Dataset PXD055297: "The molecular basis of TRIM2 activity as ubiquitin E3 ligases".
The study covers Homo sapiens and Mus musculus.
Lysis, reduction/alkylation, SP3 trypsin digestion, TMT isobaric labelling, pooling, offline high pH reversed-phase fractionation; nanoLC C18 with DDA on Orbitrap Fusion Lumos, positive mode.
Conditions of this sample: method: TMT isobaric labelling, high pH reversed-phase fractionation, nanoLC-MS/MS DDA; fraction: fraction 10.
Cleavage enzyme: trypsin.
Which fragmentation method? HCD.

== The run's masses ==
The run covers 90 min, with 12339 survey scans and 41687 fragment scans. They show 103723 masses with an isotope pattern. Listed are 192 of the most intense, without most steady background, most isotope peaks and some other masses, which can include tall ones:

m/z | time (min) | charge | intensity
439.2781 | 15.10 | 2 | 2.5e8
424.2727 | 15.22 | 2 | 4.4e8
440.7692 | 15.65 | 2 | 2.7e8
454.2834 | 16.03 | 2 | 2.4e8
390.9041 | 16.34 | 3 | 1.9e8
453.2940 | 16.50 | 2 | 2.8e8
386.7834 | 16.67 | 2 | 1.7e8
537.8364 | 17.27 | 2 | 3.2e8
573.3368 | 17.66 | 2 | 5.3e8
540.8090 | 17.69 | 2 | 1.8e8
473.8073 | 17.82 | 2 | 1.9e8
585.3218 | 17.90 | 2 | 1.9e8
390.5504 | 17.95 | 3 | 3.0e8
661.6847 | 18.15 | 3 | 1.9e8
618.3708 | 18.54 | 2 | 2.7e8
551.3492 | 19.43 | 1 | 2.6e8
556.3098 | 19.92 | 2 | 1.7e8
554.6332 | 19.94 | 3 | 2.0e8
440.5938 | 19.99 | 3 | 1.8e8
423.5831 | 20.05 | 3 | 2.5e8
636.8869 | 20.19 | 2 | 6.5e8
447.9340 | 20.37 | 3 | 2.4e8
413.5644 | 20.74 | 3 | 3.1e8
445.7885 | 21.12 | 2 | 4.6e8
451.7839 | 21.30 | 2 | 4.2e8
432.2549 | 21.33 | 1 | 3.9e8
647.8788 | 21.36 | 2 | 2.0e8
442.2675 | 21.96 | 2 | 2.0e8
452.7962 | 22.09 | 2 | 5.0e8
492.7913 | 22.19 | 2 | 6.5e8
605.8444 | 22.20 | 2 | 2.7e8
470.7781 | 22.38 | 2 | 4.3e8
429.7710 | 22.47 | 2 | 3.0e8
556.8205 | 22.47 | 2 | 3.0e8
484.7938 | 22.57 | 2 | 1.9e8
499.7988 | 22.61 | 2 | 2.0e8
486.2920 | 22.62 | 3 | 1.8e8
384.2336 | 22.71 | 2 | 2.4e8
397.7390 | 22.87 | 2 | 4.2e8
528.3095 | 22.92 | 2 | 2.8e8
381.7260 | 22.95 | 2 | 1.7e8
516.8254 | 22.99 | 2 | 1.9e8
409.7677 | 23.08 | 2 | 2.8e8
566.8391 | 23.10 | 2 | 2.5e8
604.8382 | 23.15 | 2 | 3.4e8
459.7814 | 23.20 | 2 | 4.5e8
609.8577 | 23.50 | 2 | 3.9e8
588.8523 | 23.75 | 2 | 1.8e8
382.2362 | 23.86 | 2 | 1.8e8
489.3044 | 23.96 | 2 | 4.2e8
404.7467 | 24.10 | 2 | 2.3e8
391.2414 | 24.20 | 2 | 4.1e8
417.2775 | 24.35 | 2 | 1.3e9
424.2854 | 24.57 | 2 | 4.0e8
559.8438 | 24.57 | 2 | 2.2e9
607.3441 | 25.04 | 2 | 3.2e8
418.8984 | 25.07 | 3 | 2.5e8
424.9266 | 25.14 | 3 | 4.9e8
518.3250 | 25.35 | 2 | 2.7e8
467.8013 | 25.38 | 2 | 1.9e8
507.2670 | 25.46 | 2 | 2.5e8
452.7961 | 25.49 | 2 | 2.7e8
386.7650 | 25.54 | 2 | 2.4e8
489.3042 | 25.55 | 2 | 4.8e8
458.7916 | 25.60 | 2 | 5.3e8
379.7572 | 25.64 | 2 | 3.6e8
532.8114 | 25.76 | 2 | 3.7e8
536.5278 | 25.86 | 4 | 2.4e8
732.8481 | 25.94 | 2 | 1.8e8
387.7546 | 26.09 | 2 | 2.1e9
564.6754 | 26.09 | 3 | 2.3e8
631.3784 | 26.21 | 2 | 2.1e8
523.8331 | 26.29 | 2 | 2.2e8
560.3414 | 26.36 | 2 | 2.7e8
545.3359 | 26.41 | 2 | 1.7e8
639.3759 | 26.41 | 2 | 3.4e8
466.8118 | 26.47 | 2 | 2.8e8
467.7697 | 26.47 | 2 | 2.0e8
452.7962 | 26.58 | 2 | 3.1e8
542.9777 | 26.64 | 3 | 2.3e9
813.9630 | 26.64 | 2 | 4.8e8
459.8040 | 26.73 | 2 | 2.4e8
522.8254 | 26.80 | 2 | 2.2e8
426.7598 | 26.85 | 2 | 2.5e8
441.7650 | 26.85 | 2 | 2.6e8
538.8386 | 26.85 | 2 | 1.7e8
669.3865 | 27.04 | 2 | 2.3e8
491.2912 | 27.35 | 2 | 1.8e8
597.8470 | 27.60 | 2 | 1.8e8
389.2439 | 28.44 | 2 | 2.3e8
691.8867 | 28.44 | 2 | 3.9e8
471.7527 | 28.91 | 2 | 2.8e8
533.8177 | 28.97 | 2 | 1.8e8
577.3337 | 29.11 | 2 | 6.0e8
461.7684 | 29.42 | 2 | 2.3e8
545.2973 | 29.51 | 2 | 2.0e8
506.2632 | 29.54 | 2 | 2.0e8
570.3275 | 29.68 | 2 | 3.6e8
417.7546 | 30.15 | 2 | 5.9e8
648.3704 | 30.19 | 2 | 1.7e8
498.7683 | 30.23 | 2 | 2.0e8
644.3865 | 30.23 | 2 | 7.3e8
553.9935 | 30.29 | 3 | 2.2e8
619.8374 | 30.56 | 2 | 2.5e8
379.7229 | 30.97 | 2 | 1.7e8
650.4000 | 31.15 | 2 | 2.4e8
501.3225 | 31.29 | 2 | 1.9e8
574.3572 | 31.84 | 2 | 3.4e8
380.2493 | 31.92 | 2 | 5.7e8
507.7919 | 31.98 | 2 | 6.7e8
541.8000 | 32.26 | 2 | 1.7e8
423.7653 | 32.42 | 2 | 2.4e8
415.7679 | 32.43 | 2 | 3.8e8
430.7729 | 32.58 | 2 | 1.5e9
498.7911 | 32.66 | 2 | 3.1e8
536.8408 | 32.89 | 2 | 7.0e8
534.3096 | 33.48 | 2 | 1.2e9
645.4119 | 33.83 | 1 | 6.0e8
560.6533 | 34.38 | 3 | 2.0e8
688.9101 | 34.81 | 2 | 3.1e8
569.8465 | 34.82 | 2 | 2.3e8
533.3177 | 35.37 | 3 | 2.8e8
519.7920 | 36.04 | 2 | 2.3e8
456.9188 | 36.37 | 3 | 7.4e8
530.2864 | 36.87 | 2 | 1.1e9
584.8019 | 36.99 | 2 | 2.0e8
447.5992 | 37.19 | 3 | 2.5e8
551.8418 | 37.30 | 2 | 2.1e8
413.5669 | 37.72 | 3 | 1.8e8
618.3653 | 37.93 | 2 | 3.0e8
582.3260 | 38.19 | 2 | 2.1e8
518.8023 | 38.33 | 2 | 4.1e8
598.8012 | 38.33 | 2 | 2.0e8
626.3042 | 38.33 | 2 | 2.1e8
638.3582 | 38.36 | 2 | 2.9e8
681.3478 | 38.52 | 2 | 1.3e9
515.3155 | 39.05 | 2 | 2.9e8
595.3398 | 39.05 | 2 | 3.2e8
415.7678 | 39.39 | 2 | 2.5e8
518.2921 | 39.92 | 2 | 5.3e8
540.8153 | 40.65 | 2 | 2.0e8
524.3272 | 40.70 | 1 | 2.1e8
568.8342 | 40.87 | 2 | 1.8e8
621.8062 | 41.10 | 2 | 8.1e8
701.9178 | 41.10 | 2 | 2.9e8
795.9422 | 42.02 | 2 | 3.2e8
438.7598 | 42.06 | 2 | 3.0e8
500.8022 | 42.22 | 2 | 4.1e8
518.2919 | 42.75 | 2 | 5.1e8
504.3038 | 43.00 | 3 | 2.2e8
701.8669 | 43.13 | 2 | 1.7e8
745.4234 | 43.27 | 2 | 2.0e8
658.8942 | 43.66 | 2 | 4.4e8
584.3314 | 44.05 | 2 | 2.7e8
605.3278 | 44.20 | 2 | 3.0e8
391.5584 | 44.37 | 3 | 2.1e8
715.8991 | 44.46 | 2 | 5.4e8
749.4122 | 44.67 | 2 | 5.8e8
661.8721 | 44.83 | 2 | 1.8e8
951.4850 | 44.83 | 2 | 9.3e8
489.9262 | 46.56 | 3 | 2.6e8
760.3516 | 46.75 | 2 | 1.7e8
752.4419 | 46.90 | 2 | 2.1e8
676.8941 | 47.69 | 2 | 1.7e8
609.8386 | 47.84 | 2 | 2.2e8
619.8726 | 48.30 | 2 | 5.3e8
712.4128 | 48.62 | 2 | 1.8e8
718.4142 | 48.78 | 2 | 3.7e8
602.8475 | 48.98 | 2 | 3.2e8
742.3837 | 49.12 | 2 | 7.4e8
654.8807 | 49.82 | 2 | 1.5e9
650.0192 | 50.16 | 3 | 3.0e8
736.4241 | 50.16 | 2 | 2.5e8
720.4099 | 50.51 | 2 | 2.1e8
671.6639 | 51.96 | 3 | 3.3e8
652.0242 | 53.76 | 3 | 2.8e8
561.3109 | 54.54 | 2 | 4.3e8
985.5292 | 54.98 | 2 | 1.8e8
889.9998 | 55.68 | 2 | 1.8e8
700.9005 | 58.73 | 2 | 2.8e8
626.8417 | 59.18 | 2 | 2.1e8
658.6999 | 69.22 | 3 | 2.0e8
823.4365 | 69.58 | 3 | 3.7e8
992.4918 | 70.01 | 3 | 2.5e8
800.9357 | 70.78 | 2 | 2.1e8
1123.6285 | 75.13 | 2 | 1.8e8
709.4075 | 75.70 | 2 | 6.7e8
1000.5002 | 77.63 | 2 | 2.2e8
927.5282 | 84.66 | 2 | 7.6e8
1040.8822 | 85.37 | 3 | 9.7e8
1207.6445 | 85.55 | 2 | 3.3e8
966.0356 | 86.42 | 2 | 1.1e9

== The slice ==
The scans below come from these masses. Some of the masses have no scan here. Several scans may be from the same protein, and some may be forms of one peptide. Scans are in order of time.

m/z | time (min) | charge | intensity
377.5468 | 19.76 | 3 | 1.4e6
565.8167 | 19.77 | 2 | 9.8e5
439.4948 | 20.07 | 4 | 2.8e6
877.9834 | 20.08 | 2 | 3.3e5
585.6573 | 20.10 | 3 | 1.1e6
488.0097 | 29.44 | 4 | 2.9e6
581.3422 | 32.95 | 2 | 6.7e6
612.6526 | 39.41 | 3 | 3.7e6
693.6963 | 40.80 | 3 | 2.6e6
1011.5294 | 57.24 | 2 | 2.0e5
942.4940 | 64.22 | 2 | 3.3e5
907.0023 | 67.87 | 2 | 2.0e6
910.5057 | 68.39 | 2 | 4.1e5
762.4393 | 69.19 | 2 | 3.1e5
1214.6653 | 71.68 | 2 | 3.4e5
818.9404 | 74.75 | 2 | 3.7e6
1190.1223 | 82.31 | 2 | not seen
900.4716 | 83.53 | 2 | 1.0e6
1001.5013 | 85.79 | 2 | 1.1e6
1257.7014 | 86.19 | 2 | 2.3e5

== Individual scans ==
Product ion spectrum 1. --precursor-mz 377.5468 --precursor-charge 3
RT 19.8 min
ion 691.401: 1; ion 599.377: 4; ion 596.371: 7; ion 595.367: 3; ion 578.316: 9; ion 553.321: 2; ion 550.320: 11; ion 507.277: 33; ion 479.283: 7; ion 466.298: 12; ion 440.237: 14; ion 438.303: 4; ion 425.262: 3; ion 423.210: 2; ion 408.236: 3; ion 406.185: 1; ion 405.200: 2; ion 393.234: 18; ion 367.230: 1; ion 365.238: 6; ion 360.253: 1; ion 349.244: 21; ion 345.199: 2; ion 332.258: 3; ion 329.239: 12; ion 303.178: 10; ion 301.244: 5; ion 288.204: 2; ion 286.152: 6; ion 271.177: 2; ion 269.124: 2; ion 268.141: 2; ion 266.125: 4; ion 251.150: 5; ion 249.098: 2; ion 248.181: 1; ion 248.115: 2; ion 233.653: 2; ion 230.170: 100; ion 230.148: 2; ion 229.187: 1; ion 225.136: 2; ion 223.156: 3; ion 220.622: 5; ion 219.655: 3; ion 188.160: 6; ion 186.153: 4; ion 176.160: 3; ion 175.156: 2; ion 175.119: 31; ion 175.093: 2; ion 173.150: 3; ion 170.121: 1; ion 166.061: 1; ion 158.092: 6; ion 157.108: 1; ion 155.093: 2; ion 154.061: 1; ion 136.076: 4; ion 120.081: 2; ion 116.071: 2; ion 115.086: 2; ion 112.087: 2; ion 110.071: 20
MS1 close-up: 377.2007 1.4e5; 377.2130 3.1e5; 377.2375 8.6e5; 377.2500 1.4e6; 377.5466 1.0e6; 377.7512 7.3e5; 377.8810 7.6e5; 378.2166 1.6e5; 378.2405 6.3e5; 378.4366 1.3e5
Assignment: [TMT6plex]-YNALHQR [99%]
Protein: C-Jun-amino-terminal kinase-interacting protein 4 (Spag9, Q58A65) (or a close relative)
Annotated peaks:
110.071  imm H
112.087  imm R-NH3
136.076  imm Y
157.108  y1-H2O
158.092  y1-NH3
175.119  y1
220.622  y3++
223.156  LH-CO internal
230.170  intact tag
251.150  LH internal
266.125  HQ internal
286.152  y2-NH3
303.178  y2
365.238  a1
393.234  b1
423.210  y3-NH3
440.237  y3
479.283  a2
507.277  b2
550.320  a3
553.321  y4
578.316  b3
691.401  b4

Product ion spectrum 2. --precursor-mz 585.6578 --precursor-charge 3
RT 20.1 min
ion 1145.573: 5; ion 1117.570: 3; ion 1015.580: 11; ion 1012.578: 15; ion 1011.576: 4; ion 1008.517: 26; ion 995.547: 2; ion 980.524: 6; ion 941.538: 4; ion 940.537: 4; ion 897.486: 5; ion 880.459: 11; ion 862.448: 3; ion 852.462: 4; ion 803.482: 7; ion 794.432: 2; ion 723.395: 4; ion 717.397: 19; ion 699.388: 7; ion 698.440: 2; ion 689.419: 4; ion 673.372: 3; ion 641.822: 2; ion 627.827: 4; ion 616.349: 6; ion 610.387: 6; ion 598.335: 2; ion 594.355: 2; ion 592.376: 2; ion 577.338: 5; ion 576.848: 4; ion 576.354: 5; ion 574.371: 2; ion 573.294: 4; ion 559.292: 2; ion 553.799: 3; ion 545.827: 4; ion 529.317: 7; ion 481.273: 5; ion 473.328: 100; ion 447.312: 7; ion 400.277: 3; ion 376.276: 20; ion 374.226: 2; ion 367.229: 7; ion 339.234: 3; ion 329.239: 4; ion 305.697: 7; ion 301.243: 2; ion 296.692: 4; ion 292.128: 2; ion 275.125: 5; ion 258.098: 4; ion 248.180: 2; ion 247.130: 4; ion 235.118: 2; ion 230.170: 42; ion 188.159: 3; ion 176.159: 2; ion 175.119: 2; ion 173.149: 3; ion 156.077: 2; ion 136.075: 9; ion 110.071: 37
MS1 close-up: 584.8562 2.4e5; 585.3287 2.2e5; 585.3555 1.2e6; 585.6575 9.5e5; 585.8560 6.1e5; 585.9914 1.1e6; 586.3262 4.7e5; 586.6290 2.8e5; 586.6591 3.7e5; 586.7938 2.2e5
Assignment: [TMT6plex]-VAESTYQHHPK[TMT6plex] [99%]
Protein: Protocadherin 18 (Pcdh18, Q8VHR0)
Annotated peaks:
110.071  imm H
136.075  imm Y
230.170  intact tag
235.118  HP internal
247.130  HH-CO internal
275.125  HH internal
292.128  YQ internal
301.243  a1
305.697  y3++
329.239  b1
374.226  y4++
376.276  y1
400.277  b2
473.328  y2
529.317  b3
573.294  b8++
592.376  y3-H2O
598.335  b4-H2O
610.387  y3
616.349  b4
641.822  b9++
699.388  b5-H2O
717.397  b5
852.462  a6
862.448  b6-H2O
880.459  b6
980.524  a7
1008.517  b7
1145.573  b8

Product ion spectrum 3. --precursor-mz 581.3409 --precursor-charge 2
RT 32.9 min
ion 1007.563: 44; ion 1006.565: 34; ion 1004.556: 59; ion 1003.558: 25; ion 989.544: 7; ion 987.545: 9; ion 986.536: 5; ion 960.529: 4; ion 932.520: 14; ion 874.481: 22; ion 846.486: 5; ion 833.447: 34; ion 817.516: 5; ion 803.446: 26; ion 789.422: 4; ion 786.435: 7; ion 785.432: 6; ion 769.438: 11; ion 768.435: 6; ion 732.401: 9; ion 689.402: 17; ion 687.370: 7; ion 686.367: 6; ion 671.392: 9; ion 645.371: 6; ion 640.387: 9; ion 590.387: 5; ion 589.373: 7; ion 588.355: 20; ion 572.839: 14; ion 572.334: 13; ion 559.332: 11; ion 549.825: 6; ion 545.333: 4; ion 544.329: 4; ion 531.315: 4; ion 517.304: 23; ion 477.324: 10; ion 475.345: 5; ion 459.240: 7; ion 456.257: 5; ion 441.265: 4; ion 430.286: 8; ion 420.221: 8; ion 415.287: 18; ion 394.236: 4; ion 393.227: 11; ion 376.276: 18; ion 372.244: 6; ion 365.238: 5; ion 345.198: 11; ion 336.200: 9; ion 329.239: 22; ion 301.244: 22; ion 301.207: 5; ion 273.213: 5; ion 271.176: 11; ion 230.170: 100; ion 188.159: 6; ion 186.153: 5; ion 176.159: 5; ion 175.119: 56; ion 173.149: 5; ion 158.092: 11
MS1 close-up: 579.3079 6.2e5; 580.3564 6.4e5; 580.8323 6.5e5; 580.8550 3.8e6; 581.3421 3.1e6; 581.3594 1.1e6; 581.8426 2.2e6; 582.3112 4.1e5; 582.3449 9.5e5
Assignment: [TMT6plex]-VTSATNALR [99%]
Protein: U1 small nuclear ribonucleoprotein A (Snrpa, Q62189)
Annotated peaks:
158.092  y1-NH3
175.119  y1
230.170  intact tag
271.176  y2-NH3
301.244  a1
329.239  b1
430.286  b2
456.257  y4-NH3
572.334  parent-H2O++
572.839  parent-H2O++ isotope
588.355  b4
645.371  y6
671.392  b5-H2O
689.402  b5
732.401  y7
785.432  b6-H2O
803.446  b6
833.447  y8
846.486  a7
874.481  b7

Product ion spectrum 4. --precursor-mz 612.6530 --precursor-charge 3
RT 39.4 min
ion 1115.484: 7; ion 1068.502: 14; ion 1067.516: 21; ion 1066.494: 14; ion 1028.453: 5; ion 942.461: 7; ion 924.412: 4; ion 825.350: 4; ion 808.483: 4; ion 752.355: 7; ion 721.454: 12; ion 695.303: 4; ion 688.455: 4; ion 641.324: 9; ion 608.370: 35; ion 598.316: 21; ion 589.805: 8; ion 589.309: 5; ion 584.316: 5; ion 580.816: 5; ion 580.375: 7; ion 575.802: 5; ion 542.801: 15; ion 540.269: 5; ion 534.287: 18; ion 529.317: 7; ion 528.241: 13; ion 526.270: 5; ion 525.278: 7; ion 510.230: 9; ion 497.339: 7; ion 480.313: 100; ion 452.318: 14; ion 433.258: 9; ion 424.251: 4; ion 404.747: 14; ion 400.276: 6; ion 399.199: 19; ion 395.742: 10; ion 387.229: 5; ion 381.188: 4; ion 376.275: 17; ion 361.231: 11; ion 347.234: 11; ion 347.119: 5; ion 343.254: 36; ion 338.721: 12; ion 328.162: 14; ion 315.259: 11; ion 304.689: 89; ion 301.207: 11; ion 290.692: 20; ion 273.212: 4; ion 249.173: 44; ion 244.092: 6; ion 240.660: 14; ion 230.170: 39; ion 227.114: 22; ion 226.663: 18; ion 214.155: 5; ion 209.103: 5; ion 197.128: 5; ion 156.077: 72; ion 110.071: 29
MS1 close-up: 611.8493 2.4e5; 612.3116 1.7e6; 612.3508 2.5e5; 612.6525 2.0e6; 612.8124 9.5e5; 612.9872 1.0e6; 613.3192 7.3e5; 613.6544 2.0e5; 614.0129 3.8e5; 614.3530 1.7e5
Assignment: [TMT6plex]-LHQLSGSDQLEATAH [99%]
Protein: C-Jun-amino-terminal kinase-interacting protein 4 (Spag9, Q58A65)
Annotated peaks:
110.071  imm H
156.077  y1
209.103  y2-H2O
227.114  y2
230.170  intact tag
240.660  b2++
244.092  DQ internal
304.689  b3++
315.259  a1
328.162  y3
343.254  b1
347.119  SGSD internal
361.231  b4++
381.188  y4-H2O
395.742  b5-H2O++
399.199  y4
404.747  b5++
424.251  b6-H2O++
433.258  b6++
452.318  a2
480.313  b2
510.230  y5-H2O
525.278  b8-H2O++
528.241  y5
534.287  b8++
580.375  a3
589.309  b9-H2O++
589.805  b9-NH3++
598.316  b9++
608.370  b3
641.324  y6
721.454  b4
752.355  y7-NH3
808.483  b5
1028.453  y10

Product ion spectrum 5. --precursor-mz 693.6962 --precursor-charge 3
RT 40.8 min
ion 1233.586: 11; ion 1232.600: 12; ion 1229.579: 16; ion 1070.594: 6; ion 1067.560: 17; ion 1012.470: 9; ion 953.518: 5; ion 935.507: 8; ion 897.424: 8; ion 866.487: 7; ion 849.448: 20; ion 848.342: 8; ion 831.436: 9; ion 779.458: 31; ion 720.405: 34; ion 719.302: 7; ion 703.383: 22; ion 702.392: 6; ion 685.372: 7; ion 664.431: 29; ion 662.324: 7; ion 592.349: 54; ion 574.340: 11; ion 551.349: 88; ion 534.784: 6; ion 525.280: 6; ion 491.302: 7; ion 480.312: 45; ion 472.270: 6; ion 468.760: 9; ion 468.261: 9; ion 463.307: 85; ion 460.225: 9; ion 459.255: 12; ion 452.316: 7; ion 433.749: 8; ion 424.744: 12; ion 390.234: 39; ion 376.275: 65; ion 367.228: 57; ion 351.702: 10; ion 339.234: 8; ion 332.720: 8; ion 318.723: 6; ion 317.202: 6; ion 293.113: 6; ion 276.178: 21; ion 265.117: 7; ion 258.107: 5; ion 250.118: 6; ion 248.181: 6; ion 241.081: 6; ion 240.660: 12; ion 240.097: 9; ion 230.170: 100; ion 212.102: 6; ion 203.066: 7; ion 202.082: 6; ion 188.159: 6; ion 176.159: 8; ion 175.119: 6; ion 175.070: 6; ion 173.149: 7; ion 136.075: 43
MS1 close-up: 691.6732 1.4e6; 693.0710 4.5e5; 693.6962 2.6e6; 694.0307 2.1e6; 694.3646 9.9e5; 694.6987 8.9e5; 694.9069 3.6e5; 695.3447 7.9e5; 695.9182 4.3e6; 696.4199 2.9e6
Assignment: [TMT6plex]-HLAIDSSNYEQESK[TMT6plex] [99%]
Protein: Metabotropic glutamate receptor 3 (Grm3, Q9QYS2)
Annotated peaks:
136.075  imm Y
175.070  SS internal
202.082  SN internal
203.066  DS internal
230.170  intact tag
240.097  EQ-H2O internal
240.660  b2++
258.107  EQ internal
265.117  YE-CO internal
276.178  b3++
293.113  YE internal
332.720  b4++
339.234  a1
351.702  y4-H2O++
367.228  b1
376.275  y1
390.234  b5++
424.744  b6-H2O++
433.749  b6++
452.316  a2
463.307  y2
468.261  b7-H2O++
468.760  b7-H2O++ isotope
480.312  b2
525.280  b8-H2O++
551.349  b3
574.340  y3-H2O
592.349  y3
664.431  b4
702.392  y4-H2O
703.383  y4-NH3
720.405  y4
779.458  b5
831.436  y5-H2O
849.448  y5
866.487  b6
935.507  b7-H2O
953.518  b7
1067.560  b8

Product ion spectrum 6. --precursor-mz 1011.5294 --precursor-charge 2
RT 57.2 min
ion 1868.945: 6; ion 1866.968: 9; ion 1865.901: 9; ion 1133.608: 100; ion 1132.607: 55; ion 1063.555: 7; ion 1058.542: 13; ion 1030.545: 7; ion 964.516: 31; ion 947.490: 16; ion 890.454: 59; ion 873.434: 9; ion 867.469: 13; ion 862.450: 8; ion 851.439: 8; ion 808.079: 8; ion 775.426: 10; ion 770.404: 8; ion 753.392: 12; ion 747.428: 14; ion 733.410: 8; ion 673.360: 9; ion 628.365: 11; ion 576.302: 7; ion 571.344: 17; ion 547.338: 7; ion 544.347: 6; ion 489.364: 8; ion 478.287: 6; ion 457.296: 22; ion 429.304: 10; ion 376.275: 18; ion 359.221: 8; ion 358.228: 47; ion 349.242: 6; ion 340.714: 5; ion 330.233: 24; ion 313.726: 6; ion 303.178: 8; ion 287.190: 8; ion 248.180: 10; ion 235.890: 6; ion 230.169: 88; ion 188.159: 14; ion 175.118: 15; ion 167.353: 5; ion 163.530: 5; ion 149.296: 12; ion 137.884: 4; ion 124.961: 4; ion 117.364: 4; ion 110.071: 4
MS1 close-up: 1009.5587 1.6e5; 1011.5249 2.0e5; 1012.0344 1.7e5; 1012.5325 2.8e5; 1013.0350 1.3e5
Assignment: [TMT6plex]-GAVNGFDPAPPPPGLGSSR [99%]
Protein: Nuclear distribution protein nudE-like 1 (Ndel1, Q9ERR1)
Annotated peaks:
175.118  y1
230.169  intact tag
287.190  b1
330.233  a2
358.228  b2
429.304  a3
457.296  b3
576.302  y6
628.365  b5
673.360  y7
747.428  a6
753.392  y8-NH3
775.426  b6
867.469  y9
873.434  b7-NH3
890.454  b7
947.490  y10-NH3
964.516  y10
1030.545  a9
1058.542  b9
1132.607  y12

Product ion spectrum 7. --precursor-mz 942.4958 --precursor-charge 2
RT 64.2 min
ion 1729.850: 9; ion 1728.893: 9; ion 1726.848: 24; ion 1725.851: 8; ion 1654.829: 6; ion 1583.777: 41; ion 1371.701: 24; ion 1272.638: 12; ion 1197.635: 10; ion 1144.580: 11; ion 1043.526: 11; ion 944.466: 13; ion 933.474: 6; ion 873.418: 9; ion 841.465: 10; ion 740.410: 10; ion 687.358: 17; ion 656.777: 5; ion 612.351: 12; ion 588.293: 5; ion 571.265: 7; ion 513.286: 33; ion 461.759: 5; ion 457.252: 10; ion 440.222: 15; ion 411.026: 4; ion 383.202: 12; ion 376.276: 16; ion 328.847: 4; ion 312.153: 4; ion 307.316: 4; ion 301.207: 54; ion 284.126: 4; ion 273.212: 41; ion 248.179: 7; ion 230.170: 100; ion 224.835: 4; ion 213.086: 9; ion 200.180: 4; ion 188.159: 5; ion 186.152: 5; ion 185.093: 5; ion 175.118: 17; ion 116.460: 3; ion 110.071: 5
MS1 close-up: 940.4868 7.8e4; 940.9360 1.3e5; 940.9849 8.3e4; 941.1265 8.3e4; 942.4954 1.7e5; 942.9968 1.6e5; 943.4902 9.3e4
Assignment: [TMT6plex]-APDVQTVAGEVMGPQR [99%]
Protein: WD repeat-containing protein 44 (Wdr44, Q6NVE8)
Annotated peaks:
175.118  y1
185.093  PD-CO internal
213.086  PD internal
230.170  intact tag
273.212  a1
301.207  b1
312.153  PDV internal
383.202  y3-NH3
440.222  y4-NH3
457.252  y4
513.286  b3
571.265  y5-NH3
588.293  y5
612.351  b4
687.358  y6
740.410  b5
841.465  b6
873.418  y8
933.474  parent-H2O++
944.466  y9
1043.526  y10
1144.580  y11
1197.635  b10
1272.638  y12
1371.701  y13
1583.777  y15

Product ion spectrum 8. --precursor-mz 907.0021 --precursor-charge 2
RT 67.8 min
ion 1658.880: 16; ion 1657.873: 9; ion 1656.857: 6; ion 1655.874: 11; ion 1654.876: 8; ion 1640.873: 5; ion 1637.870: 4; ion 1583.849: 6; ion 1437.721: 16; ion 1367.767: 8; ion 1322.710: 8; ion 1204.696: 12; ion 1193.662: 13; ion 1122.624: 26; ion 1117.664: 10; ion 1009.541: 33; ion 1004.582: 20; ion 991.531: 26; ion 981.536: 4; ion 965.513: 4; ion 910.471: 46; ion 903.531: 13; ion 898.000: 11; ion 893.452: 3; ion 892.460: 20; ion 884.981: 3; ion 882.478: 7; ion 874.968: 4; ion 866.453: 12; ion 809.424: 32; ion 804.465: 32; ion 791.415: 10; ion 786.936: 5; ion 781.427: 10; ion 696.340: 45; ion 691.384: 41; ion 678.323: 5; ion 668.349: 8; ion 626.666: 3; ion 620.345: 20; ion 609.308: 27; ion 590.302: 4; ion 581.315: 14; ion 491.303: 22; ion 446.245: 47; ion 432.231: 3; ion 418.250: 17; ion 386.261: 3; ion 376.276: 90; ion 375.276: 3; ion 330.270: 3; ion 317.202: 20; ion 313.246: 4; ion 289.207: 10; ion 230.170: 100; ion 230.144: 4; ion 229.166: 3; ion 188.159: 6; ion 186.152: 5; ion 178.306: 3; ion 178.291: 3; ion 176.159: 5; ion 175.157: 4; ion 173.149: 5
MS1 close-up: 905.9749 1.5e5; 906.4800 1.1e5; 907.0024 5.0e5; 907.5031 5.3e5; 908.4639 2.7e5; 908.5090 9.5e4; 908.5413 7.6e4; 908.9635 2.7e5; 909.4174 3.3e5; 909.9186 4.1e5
Assignment: [TMT6plex]-SEYSLTVIAEDK[TMT6plex] [99%]
Protein: Protocadherin 18 (Pcdh18, Q8VHR0)
Annotated peaks:
230.170  intact tag
289.207  a1
317.202  b1
376.276  y1
418.250  a2
446.245  b2
491.303  y2
581.315  a3
609.308  b3
620.345  y3
668.349  a4
678.323  b4-H2O
691.384  y4
696.340  b4
781.427  a5
791.415  b5-H2O
804.465  y5
809.424  b5
882.478  a6
892.460  b6-H2O
898.000  parent-H2O++
903.531  y6
910.471  b6
991.531  b7-H2O
1004.582  y7
1009.541  b7
1117.664  y8
1122.624  b8
1193.662  b9
1204.696  y9
1322.710  b10
1367.767  y10
1437.721  b11

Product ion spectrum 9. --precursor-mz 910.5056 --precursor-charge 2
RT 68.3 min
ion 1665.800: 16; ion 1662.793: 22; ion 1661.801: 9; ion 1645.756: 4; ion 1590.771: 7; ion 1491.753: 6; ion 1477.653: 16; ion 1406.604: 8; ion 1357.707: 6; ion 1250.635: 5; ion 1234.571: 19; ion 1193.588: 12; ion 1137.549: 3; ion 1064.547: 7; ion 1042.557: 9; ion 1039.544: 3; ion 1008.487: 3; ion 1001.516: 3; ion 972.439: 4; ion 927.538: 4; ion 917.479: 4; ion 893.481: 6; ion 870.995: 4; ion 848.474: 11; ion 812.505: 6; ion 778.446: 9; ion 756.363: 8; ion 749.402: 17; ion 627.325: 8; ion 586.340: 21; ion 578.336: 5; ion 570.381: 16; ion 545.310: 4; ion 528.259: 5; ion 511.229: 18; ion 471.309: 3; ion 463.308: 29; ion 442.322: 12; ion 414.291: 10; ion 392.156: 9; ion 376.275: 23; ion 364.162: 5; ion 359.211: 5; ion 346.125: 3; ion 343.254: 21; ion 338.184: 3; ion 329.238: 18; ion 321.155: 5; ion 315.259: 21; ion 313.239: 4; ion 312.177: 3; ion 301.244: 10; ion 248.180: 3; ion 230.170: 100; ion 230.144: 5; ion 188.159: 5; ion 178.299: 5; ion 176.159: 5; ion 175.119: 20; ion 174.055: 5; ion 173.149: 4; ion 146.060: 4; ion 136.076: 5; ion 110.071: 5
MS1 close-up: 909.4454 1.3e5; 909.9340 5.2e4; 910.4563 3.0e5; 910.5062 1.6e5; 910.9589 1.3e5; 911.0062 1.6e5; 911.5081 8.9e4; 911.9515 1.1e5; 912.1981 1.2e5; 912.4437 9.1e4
Assignment: [TMT6plex]-VLQLEDDSLDSK[TMT6plex] [99%]
Protein: WD repeat-containing protein 44 (Wdr44, Q6NVE8)
Annotated peaks:
230.170  intact tag
301.244  a1
329.238  b1
376.275  y1
442.322  b2
463.308  y2
570.381  b3
578.336  y3
778.446  y5
812.505  b5
893.481  y6
927.538  b6
1008.487  y7
1042.557  b7
1137.549  y8
1250.635  y9
1357.707  b10
1491.753  y11

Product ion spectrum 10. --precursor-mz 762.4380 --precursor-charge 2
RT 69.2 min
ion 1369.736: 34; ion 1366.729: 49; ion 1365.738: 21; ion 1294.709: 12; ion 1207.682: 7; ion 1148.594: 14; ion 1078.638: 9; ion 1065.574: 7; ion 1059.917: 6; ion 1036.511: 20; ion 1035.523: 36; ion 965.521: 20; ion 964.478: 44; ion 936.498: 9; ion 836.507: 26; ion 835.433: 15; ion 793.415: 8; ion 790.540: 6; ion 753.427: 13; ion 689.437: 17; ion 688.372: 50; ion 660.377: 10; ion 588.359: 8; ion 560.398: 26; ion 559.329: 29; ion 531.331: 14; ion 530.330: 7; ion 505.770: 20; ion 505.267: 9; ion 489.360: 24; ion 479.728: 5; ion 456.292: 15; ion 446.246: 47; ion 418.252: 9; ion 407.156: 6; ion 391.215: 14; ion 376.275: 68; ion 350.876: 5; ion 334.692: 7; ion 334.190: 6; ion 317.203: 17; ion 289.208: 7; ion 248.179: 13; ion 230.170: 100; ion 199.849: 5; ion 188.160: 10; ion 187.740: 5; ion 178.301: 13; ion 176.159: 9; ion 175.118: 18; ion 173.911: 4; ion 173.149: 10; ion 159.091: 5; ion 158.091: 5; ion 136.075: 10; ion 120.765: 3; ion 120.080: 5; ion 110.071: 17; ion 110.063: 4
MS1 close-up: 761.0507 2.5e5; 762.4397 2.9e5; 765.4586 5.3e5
Assignment: [TMT6plex]-SELEFEALK[TMT6plex] [99%]
Protein: WD repeat-containing protein 44 (Wdr44, Q6NVE8)
Annotated peaks:
120.080  imm F
230.170  intact tag
289.208  a1
317.203  b1
376.275  y1
418.252  a2
446.246  b2
489.360  y2
531.331  a3
559.329  b3
560.398  y3
660.377  a4
688.372  b4
689.437  y4
753.427  parent-H2O++
835.433  b5
836.507  y5
964.478  b6
1035.523  b7
1078.638  y7
1148.594  b8
1207.682  y8

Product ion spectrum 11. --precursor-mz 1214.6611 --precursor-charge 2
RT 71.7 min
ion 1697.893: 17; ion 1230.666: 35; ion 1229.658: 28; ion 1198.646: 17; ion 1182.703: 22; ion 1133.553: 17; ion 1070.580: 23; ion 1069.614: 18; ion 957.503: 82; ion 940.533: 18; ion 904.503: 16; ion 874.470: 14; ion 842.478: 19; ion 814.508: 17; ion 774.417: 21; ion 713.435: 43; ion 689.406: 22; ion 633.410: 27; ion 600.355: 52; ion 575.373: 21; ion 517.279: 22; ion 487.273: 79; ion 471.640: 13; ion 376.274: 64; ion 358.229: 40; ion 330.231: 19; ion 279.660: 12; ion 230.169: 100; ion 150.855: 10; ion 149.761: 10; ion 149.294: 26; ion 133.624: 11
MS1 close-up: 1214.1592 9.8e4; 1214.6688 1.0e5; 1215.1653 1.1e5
Assignment: [TMT6plex]-QELIEDLQPDISQNAQK[TMT6plex] selected as M+1 [99%]
Protein: Protein Hook homolog 1 (Hook1, Q8BIL5)
Annotated peaks:
230.169  intact tag
330.231  a1
358.229  b1
376.274  y1
487.273  b2
575.373  y3
600.355  b3
689.406  y4
713.435  b4
842.478  b5
904.503  y6
957.503  b6
1070.580  b7
1198.646  b8
1229.658  y9
1230.666  y9 isotope

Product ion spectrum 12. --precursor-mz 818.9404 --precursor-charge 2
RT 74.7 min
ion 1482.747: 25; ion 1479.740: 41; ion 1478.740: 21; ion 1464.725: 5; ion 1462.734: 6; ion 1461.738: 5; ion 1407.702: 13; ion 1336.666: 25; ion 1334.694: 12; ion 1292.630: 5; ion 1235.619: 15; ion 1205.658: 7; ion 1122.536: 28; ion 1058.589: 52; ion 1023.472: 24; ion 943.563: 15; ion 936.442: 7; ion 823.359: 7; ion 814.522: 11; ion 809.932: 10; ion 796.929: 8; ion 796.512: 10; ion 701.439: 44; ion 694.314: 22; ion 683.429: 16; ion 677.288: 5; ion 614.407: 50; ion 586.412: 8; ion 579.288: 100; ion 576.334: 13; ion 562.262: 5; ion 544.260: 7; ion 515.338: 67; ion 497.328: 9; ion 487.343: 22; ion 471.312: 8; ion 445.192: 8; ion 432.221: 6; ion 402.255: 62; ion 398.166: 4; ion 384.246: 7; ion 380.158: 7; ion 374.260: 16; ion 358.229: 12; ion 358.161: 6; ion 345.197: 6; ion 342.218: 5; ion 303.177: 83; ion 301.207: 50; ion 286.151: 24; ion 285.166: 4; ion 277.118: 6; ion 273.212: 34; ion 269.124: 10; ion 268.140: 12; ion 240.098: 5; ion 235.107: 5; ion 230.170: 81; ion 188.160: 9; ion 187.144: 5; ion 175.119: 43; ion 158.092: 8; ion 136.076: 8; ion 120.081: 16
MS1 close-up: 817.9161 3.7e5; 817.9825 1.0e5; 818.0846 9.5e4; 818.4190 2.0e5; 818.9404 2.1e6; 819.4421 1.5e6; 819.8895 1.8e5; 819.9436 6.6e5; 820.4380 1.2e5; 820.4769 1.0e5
Assignment: [TMT6plex]-ATIVSLEDFEQR [99%]
Protein: Nuclear distribution protein nudE-like 1 (Ndel1, Q9ERR1)
Annotated peaks:
120.081  imm F
158.092  y1-NH3
175.119  y1
230.170  intact tag
273.212  a1
277.118  FE internal
285.166  y2-H2O
286.151  y2-NH3
301.207  b1
303.177  y2
358.161  LED internal
374.260  a2
384.246  b2-H2O
402.255  b2
432.221  y3
445.192  SLED internal
487.343  a3
497.328  b3-H2O
515.338  b3
562.262  y4-NH3
579.288  y4
586.412  a4
614.407  b4
677.288  y5-NH3
683.429  b5-H2O
694.314  y5
701.439  b5
796.512  b6-H2O
809.932  parent-H2O++
814.522  b6
823.359  y6
936.442  y7
943.563  b7
1023.472  y8
1058.589  b8
1122.536  y9
1205.658  b9
1235.619  y10
1334.694  b10
1336.666  y11

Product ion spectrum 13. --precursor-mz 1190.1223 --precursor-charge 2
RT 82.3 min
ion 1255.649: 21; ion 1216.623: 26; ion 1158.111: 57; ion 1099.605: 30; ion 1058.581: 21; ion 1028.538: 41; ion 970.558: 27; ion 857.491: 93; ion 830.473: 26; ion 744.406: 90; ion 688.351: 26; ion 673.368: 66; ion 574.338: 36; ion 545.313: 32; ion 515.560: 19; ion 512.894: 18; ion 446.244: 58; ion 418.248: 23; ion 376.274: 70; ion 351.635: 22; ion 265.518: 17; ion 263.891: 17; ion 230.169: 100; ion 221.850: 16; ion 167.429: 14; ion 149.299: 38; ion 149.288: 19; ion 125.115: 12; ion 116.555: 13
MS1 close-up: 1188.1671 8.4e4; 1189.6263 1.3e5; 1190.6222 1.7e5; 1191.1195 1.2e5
Assignment: [TMT6plex]-SEVQAIIESTPELDM[Oxidation]DK[TMT6plex] [99%]
Protein: C-Jun-amino-terminal kinase-interacting protein 4 (Spag9, Q58A65)
Annotated peaks:
230.169  intact tag
376.274  y1
418.248  a2
446.244  b2
545.313  b3
574.338  y3-CH4SO
673.368  b4
744.406  b5
857.491  b6
1028.538  y7-CH4SO
1099.605  b8
1158.111  parent-CH4SO++
1216.623  y9-CH4SO

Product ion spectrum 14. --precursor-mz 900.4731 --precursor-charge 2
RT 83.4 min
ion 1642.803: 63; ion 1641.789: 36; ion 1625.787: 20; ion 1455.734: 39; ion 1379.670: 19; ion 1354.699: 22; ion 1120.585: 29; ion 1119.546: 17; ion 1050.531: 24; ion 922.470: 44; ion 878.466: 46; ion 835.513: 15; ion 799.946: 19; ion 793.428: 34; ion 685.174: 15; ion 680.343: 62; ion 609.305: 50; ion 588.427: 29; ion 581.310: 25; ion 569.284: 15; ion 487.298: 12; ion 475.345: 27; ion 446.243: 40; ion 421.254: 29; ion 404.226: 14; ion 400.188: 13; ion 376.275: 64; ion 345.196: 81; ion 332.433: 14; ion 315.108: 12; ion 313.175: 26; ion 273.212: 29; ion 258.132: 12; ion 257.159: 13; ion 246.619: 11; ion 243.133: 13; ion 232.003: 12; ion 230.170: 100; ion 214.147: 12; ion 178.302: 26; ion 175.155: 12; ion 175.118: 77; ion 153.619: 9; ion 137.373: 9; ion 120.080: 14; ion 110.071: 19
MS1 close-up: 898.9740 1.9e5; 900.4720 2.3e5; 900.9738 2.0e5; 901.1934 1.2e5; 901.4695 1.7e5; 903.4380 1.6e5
Assignment: [TMT6plex]-DTYALEQSLEFVR [99%]
Protein: Metabotropic glutamate receptor 3 (Grm3, Q9QYS2)
Annotated peaks:
120.080  imm F
175.118  y1
230.170  intact tag
243.133  LE internal
257.159  y2-NH3
345.196  b1
404.226  y3-NH3
421.254  y3
446.243  b2
581.310  a3
609.305  b3
680.343  b4
793.428  b5
878.466  y7
922.470  b6
1050.531  b7
1119.546  b8-H2O
1120.585  y9
1354.699  y11
1379.670  b10
1455.734  y12

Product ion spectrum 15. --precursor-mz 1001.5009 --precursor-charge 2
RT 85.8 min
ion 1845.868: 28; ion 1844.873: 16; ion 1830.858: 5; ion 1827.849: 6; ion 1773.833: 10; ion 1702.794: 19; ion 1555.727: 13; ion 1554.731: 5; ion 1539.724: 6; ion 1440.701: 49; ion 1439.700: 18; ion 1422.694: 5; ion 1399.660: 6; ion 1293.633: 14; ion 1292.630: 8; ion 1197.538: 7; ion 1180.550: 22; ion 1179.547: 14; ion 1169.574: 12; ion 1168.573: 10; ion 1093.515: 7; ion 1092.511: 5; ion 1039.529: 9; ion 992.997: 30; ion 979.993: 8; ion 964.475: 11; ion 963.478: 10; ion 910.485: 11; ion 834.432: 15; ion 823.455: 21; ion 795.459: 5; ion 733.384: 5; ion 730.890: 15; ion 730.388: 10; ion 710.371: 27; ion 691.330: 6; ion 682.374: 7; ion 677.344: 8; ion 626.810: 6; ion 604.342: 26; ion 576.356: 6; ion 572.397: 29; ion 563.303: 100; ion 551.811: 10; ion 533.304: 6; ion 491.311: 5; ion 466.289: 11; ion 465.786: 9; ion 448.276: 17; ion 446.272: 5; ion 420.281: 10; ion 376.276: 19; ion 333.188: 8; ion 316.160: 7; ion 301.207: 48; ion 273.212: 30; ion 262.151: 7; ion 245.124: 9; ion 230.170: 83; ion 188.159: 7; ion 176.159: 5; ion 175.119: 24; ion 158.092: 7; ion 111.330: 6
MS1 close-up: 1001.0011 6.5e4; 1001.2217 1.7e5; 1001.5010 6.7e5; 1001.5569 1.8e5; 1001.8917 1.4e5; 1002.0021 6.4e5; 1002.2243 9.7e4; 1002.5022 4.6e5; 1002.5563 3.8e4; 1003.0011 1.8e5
Assignment: [TMT6plex]-AFDFLSEETEASLASR [99%]
Protein: C-Jun-amino-terminal kinase-interacting protein 4 (Spag9, Q58A65)
Annotated peaks:
158.092  y1-NH3
175.119  y1
230.170  intact tag
245.124  y2-NH3
262.151  y2
273.212  a1
301.207  b1
316.160  y3-NH3
333.188  y3
420.281  a2
446.272  y4
448.276  b2
533.304  y5
563.303  b3
604.342  y6
682.374  a4
710.371  b4
733.384  y7
795.459  a5
823.455  b5
834.432  y8
910.485  b6
963.478  y9
964.475  y9 isotope
992.997  parent-NH3++
1039.529  b7
1092.511  y10
1093.515  y10 isotope
1168.573  b8
1169.574  b8 isotope
1179.547  y11
1292.630  y12
1439.700  y13
1554.731  y14

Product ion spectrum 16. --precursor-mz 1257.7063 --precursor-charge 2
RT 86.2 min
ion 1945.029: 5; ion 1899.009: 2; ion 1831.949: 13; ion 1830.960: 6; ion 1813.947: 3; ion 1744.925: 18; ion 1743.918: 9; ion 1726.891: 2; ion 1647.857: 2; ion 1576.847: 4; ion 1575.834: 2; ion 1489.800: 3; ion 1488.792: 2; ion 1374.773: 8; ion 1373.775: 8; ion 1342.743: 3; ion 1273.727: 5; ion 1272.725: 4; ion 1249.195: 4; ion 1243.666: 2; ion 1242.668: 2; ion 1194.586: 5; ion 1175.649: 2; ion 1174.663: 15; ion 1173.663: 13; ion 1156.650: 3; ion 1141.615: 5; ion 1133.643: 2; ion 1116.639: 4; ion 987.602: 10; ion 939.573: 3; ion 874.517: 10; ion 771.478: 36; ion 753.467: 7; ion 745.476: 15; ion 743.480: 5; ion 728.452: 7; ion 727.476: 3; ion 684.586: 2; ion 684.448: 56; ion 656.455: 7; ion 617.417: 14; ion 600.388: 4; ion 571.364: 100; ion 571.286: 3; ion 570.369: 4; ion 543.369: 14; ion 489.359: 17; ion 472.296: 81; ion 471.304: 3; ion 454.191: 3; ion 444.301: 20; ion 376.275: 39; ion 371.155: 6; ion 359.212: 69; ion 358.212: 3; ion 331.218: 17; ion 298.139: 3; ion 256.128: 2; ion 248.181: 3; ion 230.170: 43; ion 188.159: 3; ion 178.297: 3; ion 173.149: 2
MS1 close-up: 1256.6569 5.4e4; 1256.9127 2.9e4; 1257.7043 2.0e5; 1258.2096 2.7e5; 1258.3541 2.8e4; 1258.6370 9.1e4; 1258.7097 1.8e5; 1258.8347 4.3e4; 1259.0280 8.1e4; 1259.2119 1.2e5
Assignment: [TMT6plex]-EIVISPASDTVGELEQQLK[TMT6plex] [99%]
Protein: Protein Hook homolog 1 (Hook1, Q8BIL5)
Annotated peaks:
230.170  intact tag
256.128  SPA internal
331.218  a1
359.212  b1
371.155  PASD internal
376.275  y1
444.301  a2
472.296  b2
489.359  y2
543.369  a3
571.364  b3
600.388  y3-NH3
617.417  y3
656.455  a4
684.448  b4
728.452  y4-NH3
743.480  a5
745.476  y4
753.467  b5-H2O
771.478  b5
874.517  y5
939.573  b7
987.602  y6
1116.639  y7
1173.663  y8
1174.663  y8 isotope
1242.668  b10
1243.666  b10 isotope
1249.195  parent-NH3++
1272.725  y9
1273.727  y9 isotope
1373.775  y10
1374.773  y10 isotope
1575.834  y12
1726.891  y14-NH3
1743.918  y14
1744.925  y14 isotope
1813.947  y15-NH3
1830.960  y15

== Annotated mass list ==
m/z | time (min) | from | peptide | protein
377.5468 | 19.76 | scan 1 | [TMT6plex]-YNALHQR | Spag9 (or a close relative)
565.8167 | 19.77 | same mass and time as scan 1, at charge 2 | [TMT6plex]-YNALHQR | Spag9 (or a close relative)
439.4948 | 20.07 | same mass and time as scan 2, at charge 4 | [TMT6plex]-VAESTYQHHPK[TMT6plex] | Pcdh18
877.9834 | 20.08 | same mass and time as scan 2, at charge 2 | [TMT6plex]-VAESTYQHHPK[TMT6plex] | Pcdh18
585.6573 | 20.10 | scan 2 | [TMT6plex]-VAESTYQHHPK[TMT6plex] | Pcdh18
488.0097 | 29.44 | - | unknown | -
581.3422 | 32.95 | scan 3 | [TMT6plex]-VTSATNALR | Snrpa
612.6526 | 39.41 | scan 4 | [TMT6plex]-LHQLSGSDQLEATAH | Spag9
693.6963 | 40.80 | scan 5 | [TMT6plex]-HLAIDSSNYEQESK[TMT6plex] | Grm3
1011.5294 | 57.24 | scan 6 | [TMT6plex]-GAVNGFDPAPPPPGLGSSR | Ndel1
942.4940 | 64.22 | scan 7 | [TMT6plex]-APDVQTVAGEVMGPQR | Wdr44
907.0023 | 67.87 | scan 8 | [TMT6plex]-SEYSLTVIAEDK[TMT6plex] | Pcdh18
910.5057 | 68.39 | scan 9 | [TMT6plex]-VLQLEDDSLDSK[TMT6plex] | Wdr44
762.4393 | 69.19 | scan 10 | [TMT6plex]-SELEFEALK[TMT6plex] | Wdr44
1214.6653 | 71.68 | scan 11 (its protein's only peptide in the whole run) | [TMT6plex]-QELIEDLQPDISQNAQK[TMT6plex] selected as M+1 | Hook1 (rests on one peptide)
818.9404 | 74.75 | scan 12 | [TMT6plex]-ATIVSLEDFEQR | Ndel1
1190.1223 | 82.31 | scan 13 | [TMT6plex]-SEVQAIIESTPELDM[Oxidation]DK[TMT6plex] | Spag9
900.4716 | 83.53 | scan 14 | [TMT6plex]-DTYALEQSLEFVR | Grm3
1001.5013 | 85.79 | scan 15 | [TMT6plex]-AFDFLSEETEASLASR | Spag9
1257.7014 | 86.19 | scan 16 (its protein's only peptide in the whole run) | [TMT6plex]-EIVISPASDTVGELEQQLK[TMT6plex] | Hook1 (rests on one peptide)

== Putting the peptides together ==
- Scans 1, 4, 13 and 15: 4 peptides of C-Jun-amino-terminal kinase-interacting protein 4 (Spag9, Q58A65). These scans cover residues 156-162, 179-193, 339-355 and 606-621 of its 1321 residues. 1 of the peptides could also come from a close relative.
- Scans 2 and 8: 2 peptides of Protocadherin 18 (Pcdh18, Q8VHR0). These scans cover residues 429-440 and 738-748 of its 1134 residues.
- Scans 5 and 14: 2 peptides of Metabotropic glutamate receptor 3 (Grm3, Q9QYS2). These scans cover residues 102-114 and 376-389 of its 879 residues.
- Scans 6 and 12: 2 peptides of Nuclear distribution protein nudE-like 1 (Ndel1, Q9ERR1). These scans cover residues 131-142 and 315-333 of its 345 residues.
- Scans 7, 9 and 10: 3 peptides of WD repeat-containing protein 44 (Wdr44, Q6NVE8). These scans cover residues 74-85, 264-272 and 326-341 of its 915 residues.
- Scans 11 and 16: 2 peptides of Protein Hook homolog 1 (Hook1, Q8BIL5). These scans cover residues 163-181 and 568-584 of its 728 residues.